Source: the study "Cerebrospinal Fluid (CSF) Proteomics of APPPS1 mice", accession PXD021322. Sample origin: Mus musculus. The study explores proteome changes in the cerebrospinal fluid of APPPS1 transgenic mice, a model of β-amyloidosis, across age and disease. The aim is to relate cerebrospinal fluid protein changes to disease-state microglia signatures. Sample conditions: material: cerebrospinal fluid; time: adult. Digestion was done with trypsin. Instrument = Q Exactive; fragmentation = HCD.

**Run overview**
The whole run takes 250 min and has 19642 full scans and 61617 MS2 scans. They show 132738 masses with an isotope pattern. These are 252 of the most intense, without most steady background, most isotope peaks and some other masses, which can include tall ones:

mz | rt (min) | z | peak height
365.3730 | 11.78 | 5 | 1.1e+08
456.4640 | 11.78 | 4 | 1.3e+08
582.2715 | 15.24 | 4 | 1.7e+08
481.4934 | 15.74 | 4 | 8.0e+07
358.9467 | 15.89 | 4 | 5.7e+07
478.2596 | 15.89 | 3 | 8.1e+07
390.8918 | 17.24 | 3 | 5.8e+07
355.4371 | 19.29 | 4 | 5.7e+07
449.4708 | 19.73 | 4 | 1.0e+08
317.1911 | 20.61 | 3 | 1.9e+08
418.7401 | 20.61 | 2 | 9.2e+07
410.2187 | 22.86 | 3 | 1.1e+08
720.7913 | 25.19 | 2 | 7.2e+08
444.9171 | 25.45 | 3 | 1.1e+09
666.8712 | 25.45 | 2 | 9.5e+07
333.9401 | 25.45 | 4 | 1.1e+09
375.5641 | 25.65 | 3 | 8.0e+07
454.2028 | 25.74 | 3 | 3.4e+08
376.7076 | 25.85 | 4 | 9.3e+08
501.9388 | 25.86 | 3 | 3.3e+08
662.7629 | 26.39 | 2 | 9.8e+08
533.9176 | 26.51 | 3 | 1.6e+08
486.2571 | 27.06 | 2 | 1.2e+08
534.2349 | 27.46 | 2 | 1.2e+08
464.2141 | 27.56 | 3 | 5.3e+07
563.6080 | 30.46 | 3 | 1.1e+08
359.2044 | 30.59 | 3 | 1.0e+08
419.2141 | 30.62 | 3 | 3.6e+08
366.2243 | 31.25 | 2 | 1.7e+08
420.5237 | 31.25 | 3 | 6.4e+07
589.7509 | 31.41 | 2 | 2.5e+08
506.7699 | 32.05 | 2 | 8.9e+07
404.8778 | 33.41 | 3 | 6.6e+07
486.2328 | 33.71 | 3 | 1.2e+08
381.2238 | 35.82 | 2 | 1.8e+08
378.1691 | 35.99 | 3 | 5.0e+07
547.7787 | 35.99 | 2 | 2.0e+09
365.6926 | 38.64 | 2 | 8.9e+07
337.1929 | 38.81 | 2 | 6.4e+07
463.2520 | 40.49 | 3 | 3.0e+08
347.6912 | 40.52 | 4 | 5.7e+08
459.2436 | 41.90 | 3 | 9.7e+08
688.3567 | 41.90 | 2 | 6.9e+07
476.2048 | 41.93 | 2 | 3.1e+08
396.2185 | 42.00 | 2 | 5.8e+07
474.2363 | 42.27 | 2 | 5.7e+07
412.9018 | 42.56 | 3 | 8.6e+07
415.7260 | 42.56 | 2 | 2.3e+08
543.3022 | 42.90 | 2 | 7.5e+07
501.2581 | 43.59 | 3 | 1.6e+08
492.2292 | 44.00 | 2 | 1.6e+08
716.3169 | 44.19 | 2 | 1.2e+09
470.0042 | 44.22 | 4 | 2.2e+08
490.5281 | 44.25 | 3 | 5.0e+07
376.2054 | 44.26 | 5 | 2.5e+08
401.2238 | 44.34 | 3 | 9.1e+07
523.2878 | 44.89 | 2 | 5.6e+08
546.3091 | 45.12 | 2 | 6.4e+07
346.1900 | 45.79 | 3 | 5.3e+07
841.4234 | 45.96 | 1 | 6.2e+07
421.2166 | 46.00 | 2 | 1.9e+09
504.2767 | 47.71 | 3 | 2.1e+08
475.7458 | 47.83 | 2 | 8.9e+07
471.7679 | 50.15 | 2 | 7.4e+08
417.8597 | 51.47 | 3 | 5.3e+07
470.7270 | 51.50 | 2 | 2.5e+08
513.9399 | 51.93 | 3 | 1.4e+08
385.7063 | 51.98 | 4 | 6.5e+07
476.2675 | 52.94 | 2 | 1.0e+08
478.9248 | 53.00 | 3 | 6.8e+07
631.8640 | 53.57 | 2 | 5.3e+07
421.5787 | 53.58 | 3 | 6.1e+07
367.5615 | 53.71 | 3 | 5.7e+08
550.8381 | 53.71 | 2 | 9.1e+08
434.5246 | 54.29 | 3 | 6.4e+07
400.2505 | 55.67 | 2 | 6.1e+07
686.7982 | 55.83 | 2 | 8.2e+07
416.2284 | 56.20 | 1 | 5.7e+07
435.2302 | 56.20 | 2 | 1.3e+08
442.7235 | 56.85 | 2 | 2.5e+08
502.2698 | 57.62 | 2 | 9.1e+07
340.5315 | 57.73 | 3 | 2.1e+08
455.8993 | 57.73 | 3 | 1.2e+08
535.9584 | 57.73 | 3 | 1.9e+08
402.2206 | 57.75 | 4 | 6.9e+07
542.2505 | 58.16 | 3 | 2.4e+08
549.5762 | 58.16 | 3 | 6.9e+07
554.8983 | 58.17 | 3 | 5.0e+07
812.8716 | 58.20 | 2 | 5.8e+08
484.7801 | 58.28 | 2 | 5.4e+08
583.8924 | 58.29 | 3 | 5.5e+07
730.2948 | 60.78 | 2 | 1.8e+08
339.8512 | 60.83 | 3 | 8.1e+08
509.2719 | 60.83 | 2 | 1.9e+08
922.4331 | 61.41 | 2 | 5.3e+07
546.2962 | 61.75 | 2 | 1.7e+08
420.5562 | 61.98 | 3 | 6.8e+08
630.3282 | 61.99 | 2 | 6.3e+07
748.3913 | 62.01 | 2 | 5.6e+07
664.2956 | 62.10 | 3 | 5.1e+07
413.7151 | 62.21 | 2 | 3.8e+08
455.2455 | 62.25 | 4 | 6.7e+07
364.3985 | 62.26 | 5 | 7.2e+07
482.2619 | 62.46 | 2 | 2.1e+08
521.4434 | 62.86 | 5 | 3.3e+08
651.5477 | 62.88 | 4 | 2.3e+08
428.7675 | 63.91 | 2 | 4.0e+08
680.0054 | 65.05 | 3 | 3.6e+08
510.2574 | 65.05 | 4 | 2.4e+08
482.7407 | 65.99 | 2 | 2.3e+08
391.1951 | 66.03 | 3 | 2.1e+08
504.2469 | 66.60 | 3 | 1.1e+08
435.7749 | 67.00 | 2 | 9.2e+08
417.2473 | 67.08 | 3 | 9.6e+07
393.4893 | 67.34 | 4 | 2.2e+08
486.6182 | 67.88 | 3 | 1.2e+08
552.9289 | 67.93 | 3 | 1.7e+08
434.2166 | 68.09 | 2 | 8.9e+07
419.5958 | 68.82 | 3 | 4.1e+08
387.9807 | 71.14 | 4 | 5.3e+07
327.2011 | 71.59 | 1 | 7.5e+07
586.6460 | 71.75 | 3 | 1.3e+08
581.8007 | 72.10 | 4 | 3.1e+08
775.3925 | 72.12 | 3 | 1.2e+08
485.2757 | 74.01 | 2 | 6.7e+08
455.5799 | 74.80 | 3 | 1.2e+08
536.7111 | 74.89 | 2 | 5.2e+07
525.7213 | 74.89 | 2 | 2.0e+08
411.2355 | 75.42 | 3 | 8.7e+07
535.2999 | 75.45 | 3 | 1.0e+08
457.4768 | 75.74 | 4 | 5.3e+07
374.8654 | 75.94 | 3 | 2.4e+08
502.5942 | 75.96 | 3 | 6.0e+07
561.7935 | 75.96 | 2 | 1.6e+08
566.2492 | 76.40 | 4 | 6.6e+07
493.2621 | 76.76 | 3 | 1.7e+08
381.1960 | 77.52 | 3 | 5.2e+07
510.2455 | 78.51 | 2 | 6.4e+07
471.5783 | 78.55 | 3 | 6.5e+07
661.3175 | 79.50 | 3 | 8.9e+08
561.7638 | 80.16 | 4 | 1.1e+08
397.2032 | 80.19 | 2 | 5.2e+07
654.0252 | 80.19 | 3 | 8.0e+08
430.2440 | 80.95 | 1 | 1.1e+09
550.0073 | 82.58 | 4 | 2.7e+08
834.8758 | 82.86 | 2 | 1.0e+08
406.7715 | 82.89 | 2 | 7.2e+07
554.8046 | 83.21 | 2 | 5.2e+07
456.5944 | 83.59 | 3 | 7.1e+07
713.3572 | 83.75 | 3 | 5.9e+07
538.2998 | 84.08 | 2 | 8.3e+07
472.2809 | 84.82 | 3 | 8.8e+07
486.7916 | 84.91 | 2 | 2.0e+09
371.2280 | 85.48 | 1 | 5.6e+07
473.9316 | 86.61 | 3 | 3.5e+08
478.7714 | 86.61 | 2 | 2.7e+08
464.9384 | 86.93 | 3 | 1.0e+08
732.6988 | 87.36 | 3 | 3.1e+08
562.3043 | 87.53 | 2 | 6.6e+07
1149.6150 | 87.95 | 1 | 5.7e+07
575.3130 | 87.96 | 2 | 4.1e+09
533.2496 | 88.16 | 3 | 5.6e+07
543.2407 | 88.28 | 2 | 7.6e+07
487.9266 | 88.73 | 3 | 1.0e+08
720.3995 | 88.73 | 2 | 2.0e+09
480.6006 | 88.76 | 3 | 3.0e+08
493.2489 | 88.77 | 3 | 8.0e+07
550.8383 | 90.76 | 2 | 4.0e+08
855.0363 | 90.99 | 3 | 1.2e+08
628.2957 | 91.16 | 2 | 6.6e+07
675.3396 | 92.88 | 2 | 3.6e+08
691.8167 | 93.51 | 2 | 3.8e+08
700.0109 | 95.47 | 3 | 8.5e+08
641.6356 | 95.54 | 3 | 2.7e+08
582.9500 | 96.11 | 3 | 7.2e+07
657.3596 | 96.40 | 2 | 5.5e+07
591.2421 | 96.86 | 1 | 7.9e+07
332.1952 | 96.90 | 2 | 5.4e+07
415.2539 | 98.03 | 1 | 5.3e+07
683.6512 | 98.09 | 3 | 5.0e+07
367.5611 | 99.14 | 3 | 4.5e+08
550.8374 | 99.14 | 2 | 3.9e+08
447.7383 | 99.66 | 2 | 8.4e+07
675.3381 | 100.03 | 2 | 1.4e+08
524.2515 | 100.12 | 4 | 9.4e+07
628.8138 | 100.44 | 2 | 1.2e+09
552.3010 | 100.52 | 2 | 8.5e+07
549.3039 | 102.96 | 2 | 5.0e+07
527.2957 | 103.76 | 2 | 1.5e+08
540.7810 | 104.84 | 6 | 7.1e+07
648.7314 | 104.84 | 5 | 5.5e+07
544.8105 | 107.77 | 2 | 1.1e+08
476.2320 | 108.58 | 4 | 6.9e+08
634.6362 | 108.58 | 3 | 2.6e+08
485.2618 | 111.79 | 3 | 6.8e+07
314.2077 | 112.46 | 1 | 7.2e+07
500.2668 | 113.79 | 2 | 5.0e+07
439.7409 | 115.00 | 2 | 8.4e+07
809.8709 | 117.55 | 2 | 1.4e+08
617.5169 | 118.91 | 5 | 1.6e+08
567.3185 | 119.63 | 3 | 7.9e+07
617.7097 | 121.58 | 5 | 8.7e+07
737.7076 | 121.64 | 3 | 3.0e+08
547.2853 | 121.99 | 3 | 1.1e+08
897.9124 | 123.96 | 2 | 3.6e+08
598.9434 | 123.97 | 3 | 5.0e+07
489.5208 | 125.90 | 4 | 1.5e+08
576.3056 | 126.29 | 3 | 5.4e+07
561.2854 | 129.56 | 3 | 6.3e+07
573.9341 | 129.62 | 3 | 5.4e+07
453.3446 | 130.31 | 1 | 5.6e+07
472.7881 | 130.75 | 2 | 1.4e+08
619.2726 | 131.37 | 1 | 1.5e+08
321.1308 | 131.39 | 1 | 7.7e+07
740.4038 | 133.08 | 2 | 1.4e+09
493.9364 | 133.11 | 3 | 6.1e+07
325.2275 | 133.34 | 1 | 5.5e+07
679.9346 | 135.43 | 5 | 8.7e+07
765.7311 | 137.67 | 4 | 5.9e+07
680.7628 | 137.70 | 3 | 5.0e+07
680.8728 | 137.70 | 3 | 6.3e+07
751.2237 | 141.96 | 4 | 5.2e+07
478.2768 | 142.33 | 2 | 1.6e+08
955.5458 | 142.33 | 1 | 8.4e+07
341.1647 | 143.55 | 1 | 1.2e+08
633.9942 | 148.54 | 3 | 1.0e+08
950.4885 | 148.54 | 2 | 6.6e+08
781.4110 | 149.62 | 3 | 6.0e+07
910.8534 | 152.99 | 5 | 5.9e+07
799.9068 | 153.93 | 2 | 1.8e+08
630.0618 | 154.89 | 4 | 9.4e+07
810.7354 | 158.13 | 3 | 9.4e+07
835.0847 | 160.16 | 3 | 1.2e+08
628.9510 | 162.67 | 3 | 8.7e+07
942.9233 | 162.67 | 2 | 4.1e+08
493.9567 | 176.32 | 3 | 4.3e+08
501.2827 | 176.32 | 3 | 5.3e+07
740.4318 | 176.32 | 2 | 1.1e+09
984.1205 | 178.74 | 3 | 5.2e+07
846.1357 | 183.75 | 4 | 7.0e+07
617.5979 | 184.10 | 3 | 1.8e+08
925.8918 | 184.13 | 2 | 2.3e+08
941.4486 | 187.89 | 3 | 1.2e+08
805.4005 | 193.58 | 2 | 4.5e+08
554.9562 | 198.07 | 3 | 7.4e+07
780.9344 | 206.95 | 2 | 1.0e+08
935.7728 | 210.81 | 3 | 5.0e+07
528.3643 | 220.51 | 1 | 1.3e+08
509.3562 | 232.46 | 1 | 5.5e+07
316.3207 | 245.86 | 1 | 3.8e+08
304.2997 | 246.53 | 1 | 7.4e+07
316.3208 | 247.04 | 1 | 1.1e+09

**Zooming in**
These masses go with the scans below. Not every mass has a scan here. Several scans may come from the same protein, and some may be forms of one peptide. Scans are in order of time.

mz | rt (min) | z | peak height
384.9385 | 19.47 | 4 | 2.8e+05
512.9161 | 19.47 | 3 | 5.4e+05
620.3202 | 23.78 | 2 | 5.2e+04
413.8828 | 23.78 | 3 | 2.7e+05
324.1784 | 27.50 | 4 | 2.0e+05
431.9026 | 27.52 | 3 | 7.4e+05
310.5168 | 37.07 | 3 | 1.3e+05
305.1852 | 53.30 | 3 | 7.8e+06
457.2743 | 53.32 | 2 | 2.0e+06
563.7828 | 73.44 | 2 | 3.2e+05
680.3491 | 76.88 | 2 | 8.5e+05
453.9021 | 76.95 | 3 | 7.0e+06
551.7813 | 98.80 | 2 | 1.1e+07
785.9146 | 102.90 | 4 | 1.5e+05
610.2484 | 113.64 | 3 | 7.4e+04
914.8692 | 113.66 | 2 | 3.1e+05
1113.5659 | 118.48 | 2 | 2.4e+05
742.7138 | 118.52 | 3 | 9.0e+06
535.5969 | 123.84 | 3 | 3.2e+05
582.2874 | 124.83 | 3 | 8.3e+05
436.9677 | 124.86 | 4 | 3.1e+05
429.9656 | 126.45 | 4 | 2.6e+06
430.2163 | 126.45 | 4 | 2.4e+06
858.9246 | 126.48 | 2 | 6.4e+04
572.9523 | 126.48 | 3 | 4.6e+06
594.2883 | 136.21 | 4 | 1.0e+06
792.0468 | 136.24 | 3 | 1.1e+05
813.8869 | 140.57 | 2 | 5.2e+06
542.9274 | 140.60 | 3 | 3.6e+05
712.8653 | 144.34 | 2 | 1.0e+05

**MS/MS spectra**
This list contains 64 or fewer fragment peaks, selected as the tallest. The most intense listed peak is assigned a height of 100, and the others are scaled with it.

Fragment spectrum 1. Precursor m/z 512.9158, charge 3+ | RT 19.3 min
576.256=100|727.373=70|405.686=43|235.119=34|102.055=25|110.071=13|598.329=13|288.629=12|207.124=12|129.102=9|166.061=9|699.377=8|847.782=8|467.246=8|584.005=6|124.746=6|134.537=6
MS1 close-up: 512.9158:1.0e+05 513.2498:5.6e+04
ID: RAGAELEPHPC[Carbamidomethyl]SGR, probability 0.60
Protein: Hypocretin neuropeptide precursor (Hcrt, O55241), if the peptide is right
Assigned peaks:
576.256=100 (y5)|727.373=70 (b7)|405.686=43 (y7^2)|235.119=34 (int(PH))|102.055=25 (imm(E))|110.071=13 (imm(H))|598.329=13 (b6)|288.629=12 (y5^2)|207.124=12 (int(PH-CO))|129.102=9 (?)|166.061=9 (?)|699.377=8 (a7)|847.782=8 (?)|467.246=8 (?)|584.005=6 (?)|124.746=6 (?)|134.537=6 (?)

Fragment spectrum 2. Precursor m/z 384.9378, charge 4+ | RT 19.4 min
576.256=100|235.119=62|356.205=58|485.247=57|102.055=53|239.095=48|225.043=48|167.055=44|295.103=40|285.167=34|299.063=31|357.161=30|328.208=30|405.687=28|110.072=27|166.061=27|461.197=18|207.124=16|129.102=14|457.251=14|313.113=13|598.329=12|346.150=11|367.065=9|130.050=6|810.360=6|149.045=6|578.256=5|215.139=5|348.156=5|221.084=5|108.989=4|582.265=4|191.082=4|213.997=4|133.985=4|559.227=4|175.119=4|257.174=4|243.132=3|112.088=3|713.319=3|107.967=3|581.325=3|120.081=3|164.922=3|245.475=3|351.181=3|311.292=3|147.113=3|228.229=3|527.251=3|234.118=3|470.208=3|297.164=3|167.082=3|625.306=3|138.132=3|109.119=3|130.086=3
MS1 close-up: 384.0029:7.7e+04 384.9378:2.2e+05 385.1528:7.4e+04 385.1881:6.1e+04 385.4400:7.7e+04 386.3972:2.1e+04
ID: RAGAELEPHPC[Carbamidomethyl]SGR, probability 0.99
Protein: Hypocretin neuropeptide precursor (Hcrt, O55241)
Assigned peaks:
576.256=100 (y5)|235.119=62 (int(PH))|356.205=58 (b4)|485.247=57 (b5)|102.055=53 (imm(E))|239.095=48 (?)|225.043=48 (?)|167.055=44 (?)|295.103=40 (?)|285.167=34 (b3)|299.063=31 (?)|357.161=30 (y6^2)|328.208=30 (a4)|405.687=28 (y7^2)|110.072=27 (imm(H))|166.061=27 (?)|461.197=18 (y4-H2O)|207.124=16 (int(PH-CO))|129.102=14 (?)|457.251=14 (a5)|313.113=13 (?)|598.329=12 (b6)|346.150=11 (?)|367.065=9 (?)|130.050=6 (?)|810.360=6 (y7)|149.045=6 (?)|578.256=5 (?)|215.139=5 (int(EL-CO))|348.156=5 (y6-H2O^2)|221.084=5 (?)|108.989=4 (?)|582.265=4 (y10-H2O^2)|191.082=4 (?)|213.997=4 (?)|133.985=4 (?)|559.227=4 (y5-NH3)|175.119=4 (y1)|257.174=4 (a3)|243.132=3 (int(EL))|112.088=3 (imm(R-NH3))|713.319=3 (y6)|107.967=3 (?)|581.325=3 (?)|120.081=3 (?)|164.922=3 (?)|245.475=3 (?)|351.181=3 (?)|311.292=3 (?)|147.113=3 (?)|228.229=3 (?)|527.251=3 (?)|234.118=3 (b5-H2O^2)|470.208=3 (y8^2)|297.164=3 (?)|167.082=3 (?)|625.306=3 (?)|138.132=3 (?)|109.119=3 (?)|130.086=3 (?)

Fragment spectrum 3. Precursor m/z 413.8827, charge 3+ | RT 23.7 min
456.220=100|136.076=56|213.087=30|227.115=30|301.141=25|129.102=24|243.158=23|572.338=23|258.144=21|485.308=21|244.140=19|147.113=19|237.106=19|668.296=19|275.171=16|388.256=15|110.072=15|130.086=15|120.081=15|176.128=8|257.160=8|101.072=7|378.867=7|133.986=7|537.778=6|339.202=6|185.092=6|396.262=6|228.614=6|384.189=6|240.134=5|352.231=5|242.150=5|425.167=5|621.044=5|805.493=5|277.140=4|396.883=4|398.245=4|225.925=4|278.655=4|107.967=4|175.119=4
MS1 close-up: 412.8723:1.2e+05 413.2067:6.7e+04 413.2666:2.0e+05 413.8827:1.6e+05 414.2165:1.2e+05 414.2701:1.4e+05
ID: SRPDPDSPIQK, probability 0.99
Protein: A disintegrin and metalloproteinase with thrombospondin motifs 2 (Adamts2, Q8C9W3)
Assigned peaks:
456.220=100 (b4)|136.076=56 (?)|213.087=30 (int(PD))|227.115=30 (b2-NH3)|301.141=25 (?)|129.102=24 (y1-H2O)|243.158=23 (y4^2)|572.338=23 (y5)|258.144=21 (y2-NH3)|485.308=21 (y4)|244.140=19 (b2)|147.113=19 (y1)|237.106=19 (?)|668.296=19 (b6)|275.171=16 (y2)|388.256=15 (y3)|110.072=15 (?)|130.086=15 (y1-NH3)|120.081=15 (?)|176.128=8 (?)|257.160=8 (y2-H2O)|101.072=7 (imm(Q))|378.867=7 (?)|133.986=7 (?)|537.778=6 (?)|339.202=6 (int(PIQ))|185.092=6 (int(SP))|396.262=6 (?)|228.614=6 (b4^2)|384.189=6 (?)|240.134=5 (?)|352.231=5 (?)|242.150=5 (int(IQ))|425.167=5 (int(PDPD))|621.044=5 (?)|805.493=5 (?)|277.140=4 (b5^2)|396.883=4 (?)|398.245=4 (?)|225.925=4 (?)|278.655=4 (?)|107.967=4 (?)|175.119=4 (?)

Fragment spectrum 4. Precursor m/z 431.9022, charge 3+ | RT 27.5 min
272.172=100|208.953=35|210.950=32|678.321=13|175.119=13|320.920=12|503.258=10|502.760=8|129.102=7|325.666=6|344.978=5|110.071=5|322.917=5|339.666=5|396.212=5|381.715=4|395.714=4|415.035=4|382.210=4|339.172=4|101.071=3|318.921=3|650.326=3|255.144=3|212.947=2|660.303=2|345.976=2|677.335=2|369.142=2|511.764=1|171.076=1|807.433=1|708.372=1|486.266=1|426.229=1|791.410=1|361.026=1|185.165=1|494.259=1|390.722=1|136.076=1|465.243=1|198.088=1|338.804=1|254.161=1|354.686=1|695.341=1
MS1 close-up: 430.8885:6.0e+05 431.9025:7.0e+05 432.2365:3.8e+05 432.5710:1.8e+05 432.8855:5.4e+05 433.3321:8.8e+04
ID: QSVKDHIVDPR, probability 0.99
Protein: Neurofascin (Nfasc, Q810U3)
Assigned peaks:
272.172=100 (y2)|208.953=35 (?)|210.950=32 (?)|678.321=13 (b6-NH3)|175.119=13 (y1)|320.920=12 (?)|503.258=10 (b9-NH3^2)|502.760=8 (b9-H2O^2)|129.102=7 (?)|325.666=6 (?)|344.978=5 (?)|110.071=5 (imm(H))|322.917=5 (?)|339.666=5 (b6-NH3^2)|396.212=5 (b7-NH3^2)|381.715=4 (?)|395.714=4 (b7-H2O^2)|415.035=4 (?)|382.210=4 (?)|339.172=4 (b6-H2O^2)|101.071=3 (a1)|318.921=3 (?)|650.326=3 (?)|255.144=3 (y2-NH3)|212.947=2 (?)|660.303=2 (?)|345.976=2 (?)|677.335=2 (b6-H2O)|369.142=2 (?)|511.764=1 (b9^2)|171.076=1 (?)|807.433=1 (?)|708.372=1 (?)|486.266=1 (y4)|426.229=1 (y7^2)|791.410=1 (b7-NH3)|361.026=1 (?)|185.165=1 (?)|494.259=1 (?)|390.722=1 (?)|136.076=1 (?)|465.243=1 (int(DHIV))|198.088=1 (b2-H2O)|338.804=1 (?)|254.161=1 (y2-H2O)|354.686=1 (?)|695.341=1 (b6)

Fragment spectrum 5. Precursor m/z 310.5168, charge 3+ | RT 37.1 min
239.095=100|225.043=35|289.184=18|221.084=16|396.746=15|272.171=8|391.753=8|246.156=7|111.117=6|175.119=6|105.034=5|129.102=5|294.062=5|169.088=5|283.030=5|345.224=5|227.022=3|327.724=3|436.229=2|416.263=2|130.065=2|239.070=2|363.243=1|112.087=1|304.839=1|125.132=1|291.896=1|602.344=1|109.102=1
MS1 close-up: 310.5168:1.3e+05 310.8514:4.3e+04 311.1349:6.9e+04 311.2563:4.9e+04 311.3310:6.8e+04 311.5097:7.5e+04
ID: M[Oxidation]GALRIPR, probability 0.90
Protein: Cathepsin S (Ctss, O70370)
Assigned peaks:
239.095=100 (?)|225.043=35 (?)|289.184=18 (parent-CH4SO^3)|221.084=16 (?)|396.746=15 (?)|272.171=8 (y2)|391.753=8 (y7^2)|246.156=7 (?)|111.117=6 (?)|175.119=6 (y1)|105.034=5 (?)|129.102=5 (?)|294.062=5 (?)|169.088=5 (?)|283.030=5 (?)|345.224=5 (?)|227.022=3 (?)|327.724=3 (y5^2)|436.229=2 (?)|416.263=2 (?)|130.065=2 (?)|239.070=2 (?)|363.243=1 (y6^2)|112.087=1 (imm(R-NH3))|304.839=1 (parent-NH3^3)|125.132=1 (?)|291.896=1 (?)|602.344=1 (?)|109.102=1 (?)

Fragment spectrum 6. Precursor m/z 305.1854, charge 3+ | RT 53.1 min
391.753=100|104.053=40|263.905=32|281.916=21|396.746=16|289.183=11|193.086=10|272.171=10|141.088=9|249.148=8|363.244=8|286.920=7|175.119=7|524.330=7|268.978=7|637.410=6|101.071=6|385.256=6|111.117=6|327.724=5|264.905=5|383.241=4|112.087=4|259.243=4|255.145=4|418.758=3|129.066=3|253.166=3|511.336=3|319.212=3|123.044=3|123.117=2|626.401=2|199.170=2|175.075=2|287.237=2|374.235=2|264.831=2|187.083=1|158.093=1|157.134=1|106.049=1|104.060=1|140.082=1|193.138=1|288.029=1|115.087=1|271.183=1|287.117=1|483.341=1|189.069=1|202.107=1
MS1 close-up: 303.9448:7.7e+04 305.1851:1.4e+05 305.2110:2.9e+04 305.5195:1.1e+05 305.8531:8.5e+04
Against scan 5, this peptide measures about 15.99 Da lighter. The peaks in common include scan 5's y1, y2, y5^2, y6^2 and y7^2.
ID: MGALRIPR, probability 0.99
Protein: Cathepsin S (Ctss, O70370)
Assigned peaks:
391.753=100 (y7^2)|104.053=40 (imm(M))|263.905=32 (?)|281.916=21 (?)|396.746=16 (?)|289.183=11 (?)|193.086=10 (?)|272.171=10 (y2)|141.088=9 (?)|249.148=8 (?)|363.244=8 (y6^2)|286.920=7 (?)|175.119=7 (y1)|524.330=7 (y4-NH3)|268.978=7 (?)|637.410=6 (y5-NH3)|101.071=6 (int(GA-CO))|385.256=6 (y3)|111.117=6 (?)|327.724=5 (y5^2)|264.905=5 (?)|383.241=4 (y7-NH3^2)|112.087=4 (imm(R-NH3))|259.243=4 (?)|255.145=4 (y2-NH3)|418.758=3 (?)|129.066=3 (int(GA))|253.166=3 (?)|511.336=3 (?)|319.212=3 (y5-NH3^2)|123.044=3 (?)|123.117=2 (?)|626.401=2 (?)|199.170=2 (?)|175.075=2 (?)|287.237=2 (?)|374.235=2 (?)|264.831=2 (?)|187.083=1 (?)|158.093=1 (y1-NH3)|157.134=1 (?)|106.049=1 (?)|104.060=1 (?)|140.082=1 (?)|193.138=1 (?)|288.029=1 (?)|115.087=1 (?)|271.183=1 (y4^2)|287.117=1 (?)|483.341=1 (?)|189.069=1 (b2)|202.107=1 (?)

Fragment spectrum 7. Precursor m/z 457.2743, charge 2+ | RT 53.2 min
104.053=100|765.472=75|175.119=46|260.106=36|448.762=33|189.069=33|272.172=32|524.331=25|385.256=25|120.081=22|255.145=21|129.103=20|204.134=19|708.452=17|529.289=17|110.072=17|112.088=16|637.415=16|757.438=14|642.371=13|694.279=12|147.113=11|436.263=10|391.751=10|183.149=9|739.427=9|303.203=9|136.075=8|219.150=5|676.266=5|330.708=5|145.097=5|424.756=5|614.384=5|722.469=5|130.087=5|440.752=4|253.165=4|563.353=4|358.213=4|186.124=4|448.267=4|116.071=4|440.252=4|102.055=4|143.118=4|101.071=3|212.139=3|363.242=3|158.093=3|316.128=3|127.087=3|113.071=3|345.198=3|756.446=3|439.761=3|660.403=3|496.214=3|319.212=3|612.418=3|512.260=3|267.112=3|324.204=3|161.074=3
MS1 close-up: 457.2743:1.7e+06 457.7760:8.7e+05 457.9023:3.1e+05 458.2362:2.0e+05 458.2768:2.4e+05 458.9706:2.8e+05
Same neutral mass as scan 6, in a different charge state and at about the same time. Shared peaks include scan 6's b2, y1, y2, y3, y6^2 and y7^2.
ID: MGALRIPR, probability 0.95
Protein: Cathepsin S (Ctss, O70370)
Assigned peaks:
104.053=100 (imm(M))|765.472=75 (y7-NH3)|175.119=46 (y1)|260.106=36 (b3)|448.762=33 (parent-NH3^2)|189.069=33 (b2)|272.172=32 (y2)|524.331=25 (y4-NH3)|385.256=25 (y3)|120.081=22 (?)|255.145=21 (y2-NH3)|129.103=20 (?)|204.134=19 (?)|708.452=17 (y6-NH3)|529.289=17 (b5)|110.072=17 (?)|112.088=16 (imm(R-NH3))|637.415=16 (y5-NH3)|757.438=14 (?)|642.371=13 (b6)|694.279=12 (?)|147.113=11 (?)|436.263=10 (?)|391.751=10 (y7^2)|183.149=9 (?)|739.427=9 (b7)|303.203=9 (?)|136.075=8 (?)|219.150=5 (?)|676.266=5 (?)|330.708=5 (?)|145.097=5 (?)|424.756=5 (?)|614.384=5 (a6)|722.469=5 (?)|130.087=5 (?)|440.752=4 (?)|253.165=4 (?)|563.353=4 (?)|358.213=4 (?)|186.124=4 (?)|448.267=4 (parent-H2O^2)|116.071=4 (?)|440.252=4 (?)|102.055=4 (?)|143.118=4 (?)|101.071=3 (?)|212.139=3 (?)|363.242=3 (y6^2)|158.093=3 (y1-NH3)|316.128=3 (?)|127.087=3 (?)|113.071=3 (?)|345.198=3 (?)|756.446=3 (?)|439.761=3 (?)|660.403=3 (?)|496.214=3 (?)|319.212=3 (y5-NH3^2)|612.418=3 (?)|512.260=3 (b5-NH3)|267.112=3 (?)|324.204=3 (?)|161.074=3 (a2)

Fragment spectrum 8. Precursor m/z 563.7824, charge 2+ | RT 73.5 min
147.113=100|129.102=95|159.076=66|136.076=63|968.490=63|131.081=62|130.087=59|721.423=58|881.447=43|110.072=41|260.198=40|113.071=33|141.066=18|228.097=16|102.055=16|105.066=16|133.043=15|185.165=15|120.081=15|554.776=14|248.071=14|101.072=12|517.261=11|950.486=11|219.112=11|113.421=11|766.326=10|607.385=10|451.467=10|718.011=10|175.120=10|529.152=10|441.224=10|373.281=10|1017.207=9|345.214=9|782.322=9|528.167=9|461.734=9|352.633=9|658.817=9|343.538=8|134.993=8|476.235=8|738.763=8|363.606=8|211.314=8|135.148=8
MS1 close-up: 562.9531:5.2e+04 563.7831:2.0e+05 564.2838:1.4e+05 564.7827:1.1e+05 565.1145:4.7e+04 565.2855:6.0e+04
ID: GTSC[Carbamidomethyl]NSFLLK, probability 0.99
Protein: Cocaine- and amphetamine-regulated transcript protein (Cartpt, P56388)
Assigned peaks:
147.113=100 (y1)|129.102=95 (y1-H2O)|159.076=66 (b2)|136.076=63 (?)|968.490=63 (y8)|131.081=62 (a2)|130.087=59 (y1-NH3)|721.423=58 (y6)|881.447=43 (y7)|110.072=41 (?)|260.198=40 (y2)|113.071=33 (?)|141.066=18 (b2-H2O)|228.097=16 (b3-H2O)|102.055=16 (?)|105.066=16 (?)|133.043=15 (imm(C(cam)))|185.165=15 (?)|120.081=15 (imm(F))|554.776=14 (parent-H2O^2)|248.071=14 (int(SC[Carbamidomethyl]))|101.072=12 (?)|517.261=11 (?)|950.486=11 (y8-H2O)|219.112=11 (?)|113.421=11 (?)|766.326=10 (?)|607.385=10 (y5)|451.467=10 (?)|718.011=10 (?)|175.120=10 (?)|529.152=10 (?)|441.224=10 (y7^2)|373.281=10 (y3)|1017.207=9 (?)|345.214=9 (?)|782.322=9 (?)|528.167=9 (?)|461.734=9 (?)|352.633=9 (?)|658.817=9 (?)|343.538=8 (?)|134.993=8 (?)|476.235=8 (y8-NH3^2)|738.763=8 (?)|363.606=8 (?)|211.314=8 (?)|135.148=8 (?)

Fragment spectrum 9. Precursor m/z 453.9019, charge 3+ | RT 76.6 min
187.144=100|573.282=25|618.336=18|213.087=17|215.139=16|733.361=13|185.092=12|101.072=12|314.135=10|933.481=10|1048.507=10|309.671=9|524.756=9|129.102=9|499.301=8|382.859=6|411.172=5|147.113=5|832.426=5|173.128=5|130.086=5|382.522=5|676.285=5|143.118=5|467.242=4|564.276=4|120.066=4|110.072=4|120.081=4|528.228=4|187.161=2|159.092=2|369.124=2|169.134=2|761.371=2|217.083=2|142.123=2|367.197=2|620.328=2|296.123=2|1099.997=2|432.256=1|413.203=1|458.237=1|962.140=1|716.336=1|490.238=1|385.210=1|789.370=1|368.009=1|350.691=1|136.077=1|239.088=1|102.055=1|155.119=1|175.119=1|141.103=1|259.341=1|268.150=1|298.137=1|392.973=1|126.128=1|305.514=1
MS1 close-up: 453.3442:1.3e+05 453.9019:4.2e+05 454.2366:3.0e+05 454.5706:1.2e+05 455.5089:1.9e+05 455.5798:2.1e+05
ID: TLPDTVDWREK, probability 0.99
Protein: Cathepsin S (Ctss, O70370)
Assigned peaks:
187.144=100 (a2)|573.282=25 (y9^2)|618.336=18 (y4)|213.087=17 (int(PD))|215.139=16 (b2)|733.361=13 (y5)|185.092=12 (int(PD-CO))|101.072=12 (?)|314.135=10 (int(PDT))|933.481=10 (y7)|1048.507=10 (y8)|309.671=9 (y4^2)|524.756=9 (y8^2)|129.102=9 (y1-H2O)|499.301=8 (?)|382.859=6 (y9^3 M+1)|411.172=5 (?)|147.113=5 (y1)|832.426=5 (y6)|173.128=5 (?)|130.086=5 (y1-NH3)|382.522=5 (y9^3)|676.285=5 (?)|143.118=5 (?)|467.242=4 (y7^2)|564.276=4 (y9-H2O^2)|120.066=4 (?)|110.072=4 (?)|120.081=4 (?)|528.228=4 (int(PDTVD))|187.161=2 (?)|159.092=2 (imm(W))|369.124=2 (?)|169.134=2 (?)|761.371=2 (?)|217.083=2 (int(DT))|142.123=2 (?)|367.197=2 (?)|620.328=2 (?)|296.123=2 (int(PDT-H2O))|1099.997=2 (?)|432.256=1 (y3)|413.203=1 (int(PDTV))|458.237=1 (y7-H2O^2)|962.140=1 (?)|716.336=1 (y5-NH3)|490.238=1 (?)|385.210=1 (?)|789.370=1 (?)|368.009=1 (?)|350.691=1 (?)|136.077=1 (?)|239.088=1 (?)|102.055=1 (imm(E))|155.119=1 (?)|175.119=1 (?)|141.103=1 (?)|259.341=1 (?)|268.150=1 (?)|298.137=1 (?)|392.973=1 (?)|126.128=1 (?)|305.514=1 (?)

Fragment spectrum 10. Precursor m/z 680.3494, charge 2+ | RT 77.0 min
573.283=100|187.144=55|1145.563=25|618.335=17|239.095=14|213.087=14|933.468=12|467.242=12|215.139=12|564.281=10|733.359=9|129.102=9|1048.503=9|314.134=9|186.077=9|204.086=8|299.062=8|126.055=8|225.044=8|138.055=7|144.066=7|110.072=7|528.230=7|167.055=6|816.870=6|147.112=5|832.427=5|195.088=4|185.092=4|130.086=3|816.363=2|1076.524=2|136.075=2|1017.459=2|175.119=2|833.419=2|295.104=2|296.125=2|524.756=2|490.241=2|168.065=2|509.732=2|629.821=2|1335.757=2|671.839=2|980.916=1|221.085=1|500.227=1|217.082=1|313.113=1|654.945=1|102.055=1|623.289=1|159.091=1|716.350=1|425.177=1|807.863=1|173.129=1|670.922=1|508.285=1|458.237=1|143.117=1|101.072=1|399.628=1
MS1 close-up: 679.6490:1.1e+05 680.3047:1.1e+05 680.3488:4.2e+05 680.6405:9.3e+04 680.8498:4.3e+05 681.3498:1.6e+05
Same neutral mass as scan 9, at another charge and at about the same time. Recurring here: scan 9's y4, y5, y6, y7, y7^2, y8, y8^2 and y9^2.
ID: TLPDTVDWREK, probability 0.99
Protein: Cathepsin S (Ctss, O70370)
Assigned peaks:
573.283=100 (y9^2)|187.144=55 (a2)|1145.563=25 (y9)|618.335=17 (y4)|239.095=14 (?)|213.087=14 (int(PD))|933.468=12 (y7)|467.242=12 (y7^2)|215.139=12 (b2)|564.281=10 (y9-H2O^2)|733.359=9 (y5)|129.102=9 (y1-H2O)|1048.503=9 (y8)|314.134=9 (int(PDT))|186.077=9 (?)|204.086=8 (?)|299.062=8 (?)|126.055=8 (?)|225.044=8 (?)|138.055=7 (?)|144.066=7 (?)|110.072=7 (?)|528.230=7 (int(PDTVD))|167.055=6 (?)|816.870=6 (?)|147.112=5 (y1)|832.427=5 (y6)|195.088=4 (?)|185.092=4 (int(PD-CO))|130.086=3 (y1-NH3)|816.363=2 (?)|1076.524=2 (?)|136.075=2 (?)|1017.459=2 (?)|175.119=2 (?)|833.419=2 (?)|295.104=2 (?)|296.125=2 (int(PDT-H2O))|524.756=2 (y8^2)|490.241=2 (?)|168.065=2 (?)|509.732=2 (?)|629.821=2 (y10^2)|1335.757=2 (?)|671.839=2 (parent-NH3^2)|980.916=1 (?)|221.085=1 (?)|500.227=1 (?)|217.082=1 (int(DT))|313.113=1 (?)|654.945=1 (?)|102.055=1 (imm(E))|623.289=1 (?)|159.091=1 (imm(W))|716.350=1 (?)|425.177=1 (?)|807.863=1 (?)|173.129=1 (?)|670.922=1 (?)|508.285=1 (?)|458.237=1 (y7-H2O^2)|143.117=1 (?)|101.072=1 (?)|399.628=1 (?)

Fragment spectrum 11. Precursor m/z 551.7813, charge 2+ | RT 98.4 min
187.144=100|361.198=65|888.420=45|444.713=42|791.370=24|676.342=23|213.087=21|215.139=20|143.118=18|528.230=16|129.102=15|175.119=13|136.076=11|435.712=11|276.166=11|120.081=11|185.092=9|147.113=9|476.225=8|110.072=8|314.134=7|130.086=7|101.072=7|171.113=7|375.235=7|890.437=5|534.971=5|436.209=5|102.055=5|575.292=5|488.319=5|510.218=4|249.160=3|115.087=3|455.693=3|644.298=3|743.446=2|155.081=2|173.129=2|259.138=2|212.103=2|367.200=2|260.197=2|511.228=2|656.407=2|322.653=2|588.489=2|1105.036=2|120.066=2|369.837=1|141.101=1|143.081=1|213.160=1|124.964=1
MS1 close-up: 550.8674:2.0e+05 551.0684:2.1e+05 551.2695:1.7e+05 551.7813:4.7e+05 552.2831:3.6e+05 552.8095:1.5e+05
Compared with scan 9, the neutral mass is about 257.14 Da lighter. Shared peaks include scan 9's b2. Moved by the same mass: scan 9's y3 to 175.12 (y1 here), y4 to 361.20 (y2 here), y5 to 476.23 (y3 here), y6 to 575.29 (y4 here), y7 to 676.34 (y5 here).
ID: TLPDTVDWR, probability 0.99
Protein: Cathepsin S (Ctss, O70370)
Assigned peaks:
187.144=100 (a2)|361.198=65 (y2)|888.420=45 (y7)|444.713=42 (y7^2)|791.370=24 (y6)|676.342=23 (y5)|213.087=21 (int(PD))|215.139=20 (b2)|143.118=18 (?)|528.230=16 (int(PDTVD))|129.102=15 (?)|175.119=13 (y1)|136.076=11 (?)|435.712=11 (y7-H2O^2)|276.166=11 (?)|120.081=11 (?)|185.092=9 (int(PD-CO))|147.113=9 (?)|476.225=8 (y3)|110.072=8 (?)|314.134=7 (int(PDT))|130.086=7 (?)|101.072=7 (?)|171.113=7 (?)|375.235=7 (?)|890.437=5 (?)|534.971=5 (?)|436.209=5 (?)|102.055=5 (?)|575.292=5 (y4)|488.319=5 (?)|510.218=4 (?)|249.160=3 (?)|115.087=3 (?)|455.693=3 (?)|644.298=3 (?)|743.446=2 (?)|155.081=2 (?)|173.129=2 (?)|259.138=2 (?)|212.103=2 (?)|367.200=2 (?)|260.197=2 (?)|511.228=2 (?)|656.407=2 (?)|322.653=2 (?)|588.489=2 (?)|1105.036=2 (?)|120.066=2 (?)|369.837=1 (?)|141.101=1 (?)|143.081=1 (?)|213.160=1 (?)|124.964=1 (?)

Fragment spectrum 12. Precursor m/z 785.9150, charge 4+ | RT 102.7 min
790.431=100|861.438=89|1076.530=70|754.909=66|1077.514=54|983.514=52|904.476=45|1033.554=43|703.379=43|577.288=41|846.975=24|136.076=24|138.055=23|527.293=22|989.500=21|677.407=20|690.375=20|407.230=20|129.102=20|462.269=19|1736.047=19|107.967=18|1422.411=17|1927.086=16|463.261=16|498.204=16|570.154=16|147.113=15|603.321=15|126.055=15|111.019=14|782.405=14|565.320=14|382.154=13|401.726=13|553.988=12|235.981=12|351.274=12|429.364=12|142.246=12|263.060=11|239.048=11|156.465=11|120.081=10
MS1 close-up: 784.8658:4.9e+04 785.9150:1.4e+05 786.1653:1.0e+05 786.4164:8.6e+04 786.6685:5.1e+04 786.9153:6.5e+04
ID: RPPTPKPPPVSEPQALDTGVSQGNLDSLSR, probability 0.90
Protein: A disintegrin and metalloproteinase with thrombospondin motifs 2 (Adamts2, Q8C9W3)
Assigned peaks:
790.431=100 (b15^2)|861.438=89 (y8)|1076.530=70 (y10)|754.909=66 (b14^2)|1077.514=54 (?)|983.514=52 (b19^2)|904.476=45 (b17^2)|1033.554=43 (?)|703.379=43 (?)|577.288=41 (y5)|846.975=24 (b16^2)|136.076=24 (?)|138.055=23 (?)|527.293=22 (b15^3)|989.500=21 (y9)|677.407=20 (b6)|690.375=20 (y6)|407.230=20 (?)|129.102=20 (?)|462.269=19 (y4)|1736.047=19 (?)|107.967=18 (?)|1422.411=17 (?)|1927.086=16 (?)|463.261=16 (?)|498.204=16 (?)|570.154=16 (?)|147.113=15 (?)|603.321=15 (b17^3)|126.055=15 (?)|111.019=14 (?)|782.405=14 (?)|565.320=14 (?)|382.154=13 (?)|401.726=13 (?)|553.988=12 (?)|235.981=12 (?)|351.274=12 (?)|429.364=12 (?)|142.246=12 (?)|263.060=11 (?)|239.048=11 (?)|156.465=11 (?)|120.081=10 (?)

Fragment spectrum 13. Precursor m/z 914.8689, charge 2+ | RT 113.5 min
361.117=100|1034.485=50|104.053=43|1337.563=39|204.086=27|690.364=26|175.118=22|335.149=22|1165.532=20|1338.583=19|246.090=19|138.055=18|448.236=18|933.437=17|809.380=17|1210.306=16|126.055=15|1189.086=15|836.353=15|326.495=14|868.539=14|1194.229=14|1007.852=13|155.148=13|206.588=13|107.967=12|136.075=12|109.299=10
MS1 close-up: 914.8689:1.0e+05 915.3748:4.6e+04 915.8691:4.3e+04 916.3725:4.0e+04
ID: MNDMGDMTNEEILC[Carbamidomethyl]R, probability 0.99
Protein: Cathepsin S (Ctss, O70370)
Assigned peaks:
361.117=100 (b3)|1034.485=50 (y8)|104.053=43 (imm(M))|1337.563=39 (y11)|204.086=27 (?)|690.364=26 (y5)|175.118=22 (y1)|335.149=22 (y2)|1165.532=20 (y9)|1338.583=19 (?)|246.090=19 (b2)|138.055=18 (?)|448.236=18 (y3)|933.437=17 (y7)|809.380=17 (?)|1210.306=16 (?)|126.055=15 (?)|1189.086=15 (?)|836.353=15 (?)|326.495=14 (?)|868.539=14 (?)|1194.229=14 (?)|1007.852=13 (?)|155.148=13 (?)|206.588=13 (?)|107.967=12 (?)|136.075=12 (?)|109.299=10 (?)

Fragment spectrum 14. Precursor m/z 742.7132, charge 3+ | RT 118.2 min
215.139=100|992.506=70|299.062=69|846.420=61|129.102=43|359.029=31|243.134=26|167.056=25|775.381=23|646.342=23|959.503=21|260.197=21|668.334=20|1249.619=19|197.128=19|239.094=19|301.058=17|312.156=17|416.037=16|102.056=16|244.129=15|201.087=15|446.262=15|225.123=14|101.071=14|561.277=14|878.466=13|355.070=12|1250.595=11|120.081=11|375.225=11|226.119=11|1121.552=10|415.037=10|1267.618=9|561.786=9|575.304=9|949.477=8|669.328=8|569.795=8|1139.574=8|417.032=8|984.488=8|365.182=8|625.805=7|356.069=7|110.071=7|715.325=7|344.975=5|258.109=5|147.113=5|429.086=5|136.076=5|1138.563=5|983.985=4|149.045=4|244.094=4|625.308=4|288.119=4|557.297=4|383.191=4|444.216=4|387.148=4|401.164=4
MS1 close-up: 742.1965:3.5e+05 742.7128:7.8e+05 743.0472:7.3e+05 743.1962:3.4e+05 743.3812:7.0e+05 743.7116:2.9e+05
ID: HGNFEERLRQLEAQLEEK, probability 0.90
Protein: Liprin-alpha-3 (Ppfia3, P60469)
Assigned peaks:
215.139=100 (?)|992.506=70 (?)|299.062=69 (?)|846.420=61 (y7)|129.102=43 (y1-H2O)|359.029=31 (?)|243.134=26 (?)|167.056=25 (?)|775.381=23 (?)|646.342=23 (y5)|959.503=21 (y8)|260.197=21 (?)|668.334=20 (?)|1249.619=19 (b10-H2O)|197.128=19 (?)|239.094=19 (?)|301.058=17 (?)|312.156=17 (?)|416.037=16 (?)|102.056=16 (imm(E))|244.129=15 (?)|201.087=15 (?)|446.262=15 (?)|225.123=14 (?)|101.071=14 (imm(Q))|561.277=14 (b9-H2O^2)|878.466=13 (?)|355.070=12 (?)|1250.595=11 (b10-NH3)|120.081=11 (imm(F))|375.225=11 (?)|226.119=11 (?)|1121.552=10 (b9-H2O)|415.037=10 (?)|1267.618=9 (b10)|561.786=9 (?)|575.304=9 (?)|949.477=8 (?)|669.328=8 (?)|569.795=8 (?)|1139.574=8 (b9)|417.032=8 (?)|984.488=8 (?)|365.182=8 (?)|625.805=7 (b10-NH3^2)|356.069=7 (?)|110.071=7 (imm(H))|715.325=7 (?)|344.975=5 (?)|258.109=5 (?)|147.113=5 (y1)|429.086=5 (?)|136.076=5 (?)|1138.563=5 (?)|983.985=4 (?)|149.045=4 (?)|244.094=4 (?)|625.308=4 (b10-H2O^2)|288.119=4 (?)|557.297=4 (?)|383.191=4 (?)|444.216=4 (?)|387.148=4 (?)|401.164=4 (?)

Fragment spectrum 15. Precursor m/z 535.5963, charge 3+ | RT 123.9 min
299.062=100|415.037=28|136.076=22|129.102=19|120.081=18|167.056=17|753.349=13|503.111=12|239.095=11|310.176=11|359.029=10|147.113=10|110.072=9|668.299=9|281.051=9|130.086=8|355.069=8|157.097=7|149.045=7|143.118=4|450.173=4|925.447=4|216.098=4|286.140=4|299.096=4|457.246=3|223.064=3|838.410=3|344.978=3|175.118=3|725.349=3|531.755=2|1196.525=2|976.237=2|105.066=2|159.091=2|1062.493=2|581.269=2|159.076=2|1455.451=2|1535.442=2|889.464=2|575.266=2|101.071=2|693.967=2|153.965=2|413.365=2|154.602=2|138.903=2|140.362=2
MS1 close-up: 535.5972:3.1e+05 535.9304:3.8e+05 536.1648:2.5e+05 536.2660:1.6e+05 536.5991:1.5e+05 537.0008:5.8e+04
ID: VGIDASHSSFFFYK, probability 0.99
Protein: Cathepsin S (Ctss, O70370)
Assigned peaks:
299.062=100 (?)|415.037=28 (?)|136.076=22 (imm(Y))|129.102=19 (a2)|120.081=18 (imm(F))|167.056=17 (?)|753.349=13 (y13^2)|503.111=12 (?)|239.095=11 (?)|310.176=11 (y2)|359.029=10 (?)|147.113=10 (y1)|110.072=9 (imm(H))|668.299=9 (y11^2)|281.051=9 (?)|130.086=8 (y1-NH3)|355.069=8 (?)|157.097=7 (b2)|149.045=7 (?)|143.118=4 (?)|450.173=4 (?)|925.447=4 (y7)|216.098=4 (?)|286.140=4 (int(GID))|299.096=4 (?)|457.246=3 (y3)|223.064=3 (?)|838.410=3 (y6)|344.978=3 (?)|175.118=3 (?)|725.349=3 (?)|531.755=2 (y8^2)|1196.525=2 (?)|976.237=2 (?)|105.066=2 (?)|159.091=2 (?)|1062.493=2 (y8)|581.269=2 (?)|159.076=2 (?)|1455.451=2 (?)|1535.442=2 (?)|889.464=2 (?)|575.266=2 (y9^2)|101.071=2 (?)|693.967=2 (?)|153.965=2 (?)|413.365=2 (?)|154.602=2 (?)|138.903=2 (?)|140.362=2 (?)

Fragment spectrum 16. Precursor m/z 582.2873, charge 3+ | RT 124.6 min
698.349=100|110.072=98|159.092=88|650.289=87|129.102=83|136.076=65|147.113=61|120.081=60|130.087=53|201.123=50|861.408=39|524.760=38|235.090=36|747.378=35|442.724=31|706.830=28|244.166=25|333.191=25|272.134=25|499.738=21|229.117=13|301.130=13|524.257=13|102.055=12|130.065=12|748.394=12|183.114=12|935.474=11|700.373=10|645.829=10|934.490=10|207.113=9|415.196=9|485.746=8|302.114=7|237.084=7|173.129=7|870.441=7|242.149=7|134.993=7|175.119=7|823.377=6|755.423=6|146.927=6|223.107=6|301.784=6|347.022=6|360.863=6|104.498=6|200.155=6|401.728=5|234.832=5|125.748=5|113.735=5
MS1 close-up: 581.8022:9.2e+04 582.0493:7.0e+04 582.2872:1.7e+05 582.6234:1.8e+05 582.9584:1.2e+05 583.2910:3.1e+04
ID: RDPTLDYHWDLWK, probability 0.99
Protein: Cathepsin S (Ctss, O70370)
Assigned peaks:
698.349=100 (b6)|110.072=98 (imm(H))|159.092=88 (imm(W))|650.289=87 (b10^2)|129.102=83 (y1-H2O)|136.076=65 (imm(Y))|147.113=61 (y1)|120.081=60 (?)|130.087=53 (y1-NH3)|201.123=50 (int(LD-CO))|861.408=39 (b7)|524.760=38 (?)|235.090=36 (?)|747.378=35 (y5)|442.724=31 (y6^2)|706.830=28 (b11^2)|244.166=25 (?)|333.191=25 (y2)|272.134=25 (b2)|499.738=21 (b8^2)|229.117=13 (int(LD))|301.130=13 (int(YH))|524.257=13 (y7^2)|102.055=12 (?)|130.065=12 (?)|748.394=12 (?)|183.114=12 (?)|935.474=11 (?)|700.373=10 (?)|645.829=10 (?)|934.490=10 (?)|207.113=9 (?)|415.196=9 (int(WDL))|485.746=8 (?)|302.114=7 (int(WD))|237.084=7 (?)|173.129=7 (?)|870.441=7 (?)|242.149=7 (?)|134.993=7 (?)|175.119=7 (?)|823.377=6 (?)|755.423=6 (?)|146.927=6 (?)|223.107=6 (?)|301.784=6 (?)|347.022=6 (?)|360.863=6 (?)|104.498=6 (?)|200.155=6 (?)|401.728=5 (?)|234.832=5 (?)|125.748=5 (?)|113.735=5 (?)

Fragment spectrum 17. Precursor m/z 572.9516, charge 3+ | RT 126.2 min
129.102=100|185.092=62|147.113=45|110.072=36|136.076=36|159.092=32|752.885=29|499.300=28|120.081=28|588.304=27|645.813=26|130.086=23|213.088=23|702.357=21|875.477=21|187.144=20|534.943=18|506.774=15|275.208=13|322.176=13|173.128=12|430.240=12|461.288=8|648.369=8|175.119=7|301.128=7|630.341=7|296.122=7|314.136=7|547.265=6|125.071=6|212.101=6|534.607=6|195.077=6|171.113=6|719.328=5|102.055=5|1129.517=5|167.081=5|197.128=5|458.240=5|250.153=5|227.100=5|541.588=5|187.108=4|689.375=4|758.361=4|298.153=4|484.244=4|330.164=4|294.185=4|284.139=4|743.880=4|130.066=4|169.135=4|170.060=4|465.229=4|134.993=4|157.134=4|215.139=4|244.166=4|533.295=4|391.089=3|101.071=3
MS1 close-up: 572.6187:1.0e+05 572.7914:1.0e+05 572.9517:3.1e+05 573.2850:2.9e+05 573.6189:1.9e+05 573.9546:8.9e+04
ID: DPTLDYHWDLWKK, probability 0.99
Protein: Cathepsin S (Ctss, O70370)
Assigned peaks:
129.102=100 (y1-H2O)|185.092=62 (a2)|147.113=45 (y1)|110.072=36 (imm(H))|136.076=36 (imm(Y))|159.092=32 (imm(W))|752.885=29 (y11^2)|499.300=28 (?)|120.081=28 (?)|588.304=27 (y8^2)|645.813=26 (y9^2)|130.086=23 (y1-NH3)|213.088=23 (b2)|702.357=21 (y10^2)|875.477=21 (y6)|187.144=20 (int(TL-CO))|534.943=18 (?)|506.774=15 (y7^2)|275.208=13 (y2)|322.176=13 (?)|173.128=12 (?)|430.240=12 (?)|461.288=8 (y3)|648.369=8 (?)|175.119=7 (?)|301.128=7 (int(YH))|630.341=7 (?)|296.122=7 (b3-H2O)|314.136=7 (b3)|547.265=6 (?)|125.071=6 (?)|212.101=6 (?)|534.607=6 (y12^3)|195.077=6 (b2-H2O)|171.113=6 (?)|719.328=5 (?)|102.055=5 (?)|1129.517=5 (?)|167.081=5 (?)|197.128=5 (int(TL-H2O))|458.240=5 (?)|250.153=5 (?)|227.100=5 (?)|541.588=5 (?)|187.108=4 (?)|689.375=4 (?)|758.361=4 (?)|298.153=4 (?)|484.244=4 (?)|330.164=4 (int(TLD))|294.185=4 (?)|284.139=4 (?)|743.880=4 (y11-H2O^2)|130.066=4 (?)|169.135=4 (?)|170.060=4 (?)|465.229=4 (?)|134.993=4 (?)|157.134=4 (?)|215.139=4 (int(TL))|244.166=4 (?)|533.295=4 (?)|391.089=3 (?)|101.071=3 (?)

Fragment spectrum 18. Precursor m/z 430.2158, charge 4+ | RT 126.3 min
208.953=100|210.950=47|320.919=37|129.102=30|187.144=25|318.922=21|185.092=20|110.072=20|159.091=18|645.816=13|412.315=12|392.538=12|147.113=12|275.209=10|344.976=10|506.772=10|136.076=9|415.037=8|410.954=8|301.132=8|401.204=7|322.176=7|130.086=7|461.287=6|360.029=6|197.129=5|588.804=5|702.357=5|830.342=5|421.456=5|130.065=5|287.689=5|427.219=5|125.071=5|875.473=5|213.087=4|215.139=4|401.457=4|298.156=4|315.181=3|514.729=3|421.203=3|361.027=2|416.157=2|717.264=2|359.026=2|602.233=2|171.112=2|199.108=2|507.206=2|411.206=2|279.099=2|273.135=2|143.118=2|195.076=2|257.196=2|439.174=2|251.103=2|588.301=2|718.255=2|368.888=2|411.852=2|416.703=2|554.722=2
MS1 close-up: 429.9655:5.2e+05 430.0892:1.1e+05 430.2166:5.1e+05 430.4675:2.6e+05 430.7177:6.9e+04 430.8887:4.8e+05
ID: DPTLDYHWDLWKK with an M+1 precursor, probability 0.99
Protein: Cathepsin S (Ctss, O70370)
Assigned peaks:
208.953=100 (?)|210.950=47 (?)|320.919=37 (?)|129.102=30 (y1-H2O)|187.144=25 (?)|318.922=21 (?)|185.092=20 (a2)|110.072=20 (imm(H))|159.091=18 (imm(W))|645.816=13 (y9^2)|412.315=12 (?)|392.538=12 (y8^3)|147.113=12 (y1)|275.209=10 (y2)|344.976=10 (?)|506.772=10 (y7^2)|136.076=9 (imm(Y))|415.037=8 (?)|410.954=8 (?)|301.132=8 (?)|401.204=7 (?)|322.176=7 (?)|130.086=7 (y1-NH3)|461.287=6 (y3)|360.029=6 (?)|197.129=5 (?)|588.804=5 (y8^2 M+1)|702.357=5 (y10^2)|830.342=5 (?)|421.456=5 (?)|130.065=5 (?)|287.689=5 (y4^2)|427.219=5 (b4)|125.071=5 (?)|875.473=5 (y6)|213.087=4 (b2)|215.139=4 (?)|401.457=4 (?)|298.156=4 (?)|315.181=3 (?)|514.729=3 (b8^2)|421.203=3 (?)|361.027=2 (?)|416.157=2 (int(DYH))|717.264=2 (?)|359.026=2 (?)|602.233=2 (int(DYHW))|171.112=2 (?)|199.108=2 (?)|507.206=2 (?)|411.206=2 (?)|279.099=2 (?)|273.135=2 (?)|143.118=2 (?)|195.076=2 (b2-H2O)|257.196=2 (y2-H2O)|439.174=2 (int(HWD))|251.103=2 (?)|588.301=2 (y8^2)|718.255=2 (?)|368.888=2 (?)|411.852=2 (?)|416.703=2 (?)|554.722=2 (?)

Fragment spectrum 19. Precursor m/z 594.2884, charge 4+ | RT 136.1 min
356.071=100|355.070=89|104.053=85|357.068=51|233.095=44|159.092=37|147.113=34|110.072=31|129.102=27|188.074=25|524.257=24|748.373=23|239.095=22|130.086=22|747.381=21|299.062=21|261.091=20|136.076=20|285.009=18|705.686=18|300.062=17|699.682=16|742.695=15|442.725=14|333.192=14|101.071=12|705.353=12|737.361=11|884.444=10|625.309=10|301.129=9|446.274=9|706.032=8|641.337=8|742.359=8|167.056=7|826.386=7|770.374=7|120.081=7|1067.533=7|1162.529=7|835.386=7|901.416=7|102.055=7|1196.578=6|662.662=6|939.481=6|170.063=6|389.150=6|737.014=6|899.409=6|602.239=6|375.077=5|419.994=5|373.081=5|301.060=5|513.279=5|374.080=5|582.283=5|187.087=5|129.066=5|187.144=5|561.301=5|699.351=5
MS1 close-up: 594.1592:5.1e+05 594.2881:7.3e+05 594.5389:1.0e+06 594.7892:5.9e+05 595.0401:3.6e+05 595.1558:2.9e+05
Against scan 16, the neutral mass is about 629.28 Da heavier. Recurring here: scan 16's y1, y2, y5, y6^2 and y7^2. Moved by the same mass: scan 16's b2 to 901.42 (b7 here).
ID: MEQLQRDPTLDYHWDLWK, probability 0.99
Protein: Cathepsin S (Ctss, O70370)
Assigned peaks:
356.071=100 (?)|355.070=89 (?)|104.053=85 (imm(M))|357.068=51 (?)|233.095=44 (a2)|159.092=37 (imm(W))|147.113=34 (y1)|110.072=31 (imm(H))|129.102=27 (y1-H2O)|188.074=25 (?)|524.257=24 (y7^2)|748.373=23 (y17^3)|239.095=22 (?)|130.086=22 (y1-NH3)|747.381=21 (y5)|299.062=21 (?)|261.091=20 (b2)|136.076=20 (imm(Y))|285.009=18 (?)|705.686=18 (y16^3 M+1)|300.062=17 (?)|699.682=16 (?)|742.695=15 (?)|442.725=14 (y6^2)|333.192=14 (y2)|101.071=12 (imm(Q))|705.353=12 (y16^3)|737.361=11 (y11^2)|884.444=10 (y6)|625.309=10 (?)|301.129=9 (int(YH))|446.274=9 (y3)|706.032=8 (?)|641.337=8 (?)|742.359=8 (?)|167.056=7 (?)|826.386=7 (?)|770.374=7 (?)|120.081=7 (?)|1067.533=7 (?)|1162.529=7 (y8)|835.386=7 (?)|901.416=7 (b7)|102.055=7 (imm(E))|1196.578=6 (?)|662.662=6 (y15^3)|939.481=6 (?)|170.063=6 (?)|389.150=6 (b3)|737.014=6 (?)|899.409=6 (?)|602.239=6 (int(DYHW))|375.077=5 (?)|419.994=5 (?)|373.081=5 (?)|301.060=5 (?)|513.279=5 (int(LQRD))|374.080=5 (?)|582.283=5 (y13^3)|187.087=5 (?)|129.066=5 (?)|187.144=5 (?)|561.301=5 (y4)|699.351=5 (?)

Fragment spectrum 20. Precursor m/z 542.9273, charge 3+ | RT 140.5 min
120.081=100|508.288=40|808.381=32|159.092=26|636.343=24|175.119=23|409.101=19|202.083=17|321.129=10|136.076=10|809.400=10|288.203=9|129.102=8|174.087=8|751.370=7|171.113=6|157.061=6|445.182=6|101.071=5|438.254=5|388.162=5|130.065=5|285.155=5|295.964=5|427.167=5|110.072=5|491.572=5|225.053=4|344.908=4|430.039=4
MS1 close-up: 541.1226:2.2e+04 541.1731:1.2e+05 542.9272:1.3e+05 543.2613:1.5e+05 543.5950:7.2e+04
ID: NSWGLNFGDQGYIR, probability 0.99
Protein: Cathepsin S (Ctss, O70370)
Assigned peaks:
120.081=100 (imm(F))|508.288=40 (y4)|808.381=32 (y7)|159.092=26 (imm(W))|636.343=24 (y5)|175.119=23 (y1)|409.101=19 (?)|202.083=17 (b2)|321.129=10 (?)|136.076=10 (imm(Y))|809.400=10 (?)|288.203=9 (y2)|129.102=8 (?)|174.087=8 (a2)|751.370=7 (y6)|171.113=6 (int(GL))|157.061=6 (?)|445.182=6 (b4)|101.071=5 (imm(Q))|438.254=5 (?)|388.162=5 (b3)|130.065=5 (?)|285.155=5 (int(GLN))|295.964=5 (?)|427.167=5 (b4-H2O)|110.072=5 (?)|491.572=5 (?)|225.053=4 (?)|344.908=4 (?)|430.039=4 (?)

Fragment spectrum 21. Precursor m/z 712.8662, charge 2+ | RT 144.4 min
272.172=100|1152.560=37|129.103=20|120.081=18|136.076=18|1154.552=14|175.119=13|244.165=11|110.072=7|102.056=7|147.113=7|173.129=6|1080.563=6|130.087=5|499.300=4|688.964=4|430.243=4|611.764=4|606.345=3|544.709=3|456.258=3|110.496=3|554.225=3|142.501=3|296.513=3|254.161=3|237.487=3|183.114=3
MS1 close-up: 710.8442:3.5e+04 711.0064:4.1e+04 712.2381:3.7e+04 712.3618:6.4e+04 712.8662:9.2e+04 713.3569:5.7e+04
ID: no confident match

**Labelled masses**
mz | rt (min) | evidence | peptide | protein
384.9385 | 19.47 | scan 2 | RAGAELEPHPC[Carbamidomethyl]SGR | Hcrt
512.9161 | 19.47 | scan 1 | RAGAELEPHPC[Carbamidomethyl]SGR (uncertain) | Hcrt, if the peptide is right
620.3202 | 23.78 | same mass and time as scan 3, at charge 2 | SRPDPDSPIQK | Adamts2
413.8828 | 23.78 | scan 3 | SRPDPDSPIQK | Adamts2
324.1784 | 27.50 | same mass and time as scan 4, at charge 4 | QSVKDHIVDPR | Nfasc
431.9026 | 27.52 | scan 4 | QSVKDHIVDPR | Nfasc
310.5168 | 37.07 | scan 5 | M[Oxidation]GALRIPR | Ctss
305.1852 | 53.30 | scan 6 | MGALRIPR | Ctss
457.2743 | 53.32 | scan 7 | MGALRIPR | Ctss
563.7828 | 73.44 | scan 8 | GTSC[Carbamidomethyl]NSFLLK | Cartpt
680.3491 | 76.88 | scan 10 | TLPDTVDWREK | Ctss
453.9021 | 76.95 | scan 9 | TLPDTVDWREK | Ctss
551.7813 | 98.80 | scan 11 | TLPDTVDWR | Ctss
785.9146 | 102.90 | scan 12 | RPPTPKPPPVSEPQALDTGVSQGNLDSLSR | Adamts2
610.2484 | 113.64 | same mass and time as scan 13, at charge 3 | MNDMGDMTNEEILC[Carbamidomethyl]R | Ctss
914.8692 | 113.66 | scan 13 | MNDMGDMTNEEILC[Carbamidomethyl]R | Ctss
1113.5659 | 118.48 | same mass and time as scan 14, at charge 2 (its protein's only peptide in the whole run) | HGNFEERLRQLEAQLEEK | Ppfia3 (rests on one peptide)
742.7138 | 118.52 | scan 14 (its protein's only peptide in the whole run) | HGNFEERLRQLEAQLEEK | Ppfia3 (rests on one peptide)
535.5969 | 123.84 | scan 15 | VGIDASHSSFFFYK | Ctss
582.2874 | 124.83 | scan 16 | RDPTLDYHWDLWK | Ctss
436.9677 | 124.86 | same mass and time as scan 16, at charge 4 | RDPTLDYHWDLWK | Ctss
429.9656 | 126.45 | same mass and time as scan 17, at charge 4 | DPTLDYHWDLWKK | Ctss
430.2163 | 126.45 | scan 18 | DPTLDYHWDLWKK with an M+1 precursor | Ctss
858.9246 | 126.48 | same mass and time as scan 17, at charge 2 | DPTLDYHWDLWKK | Ctss
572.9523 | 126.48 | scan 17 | DPTLDYHWDLWKK | Ctss
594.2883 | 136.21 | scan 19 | MEQLQRDPTLDYHWDLWK | Ctss
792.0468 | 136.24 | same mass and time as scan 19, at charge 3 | MEQLQRDPTLDYHWDLWK | Ctss
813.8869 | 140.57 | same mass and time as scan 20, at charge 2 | NSWGLNFGDQGYIR | Ctss
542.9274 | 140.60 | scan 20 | NSWGLNFGDQGYIR | Ctss
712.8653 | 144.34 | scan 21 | no label | -

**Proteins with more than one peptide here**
- Scans 3 and 12: 2 peptides of A disintegrin and metalloproteinase with thrombospondin motifs 2 (Adamts2, Q8C9W3). These scans cover residues 213-242 and 1047-1057 of its 1213 residues.
- Scans 5, 6, 7, 9, 10, 11, 13, 15, 16, 17, 18, 19 and 20: 9 peptides of Cathepsin S (Ctss, O70370). These scans cover residues 23-41, 85-107, 122-132, 259-272 and 307-320 of its 340 residues.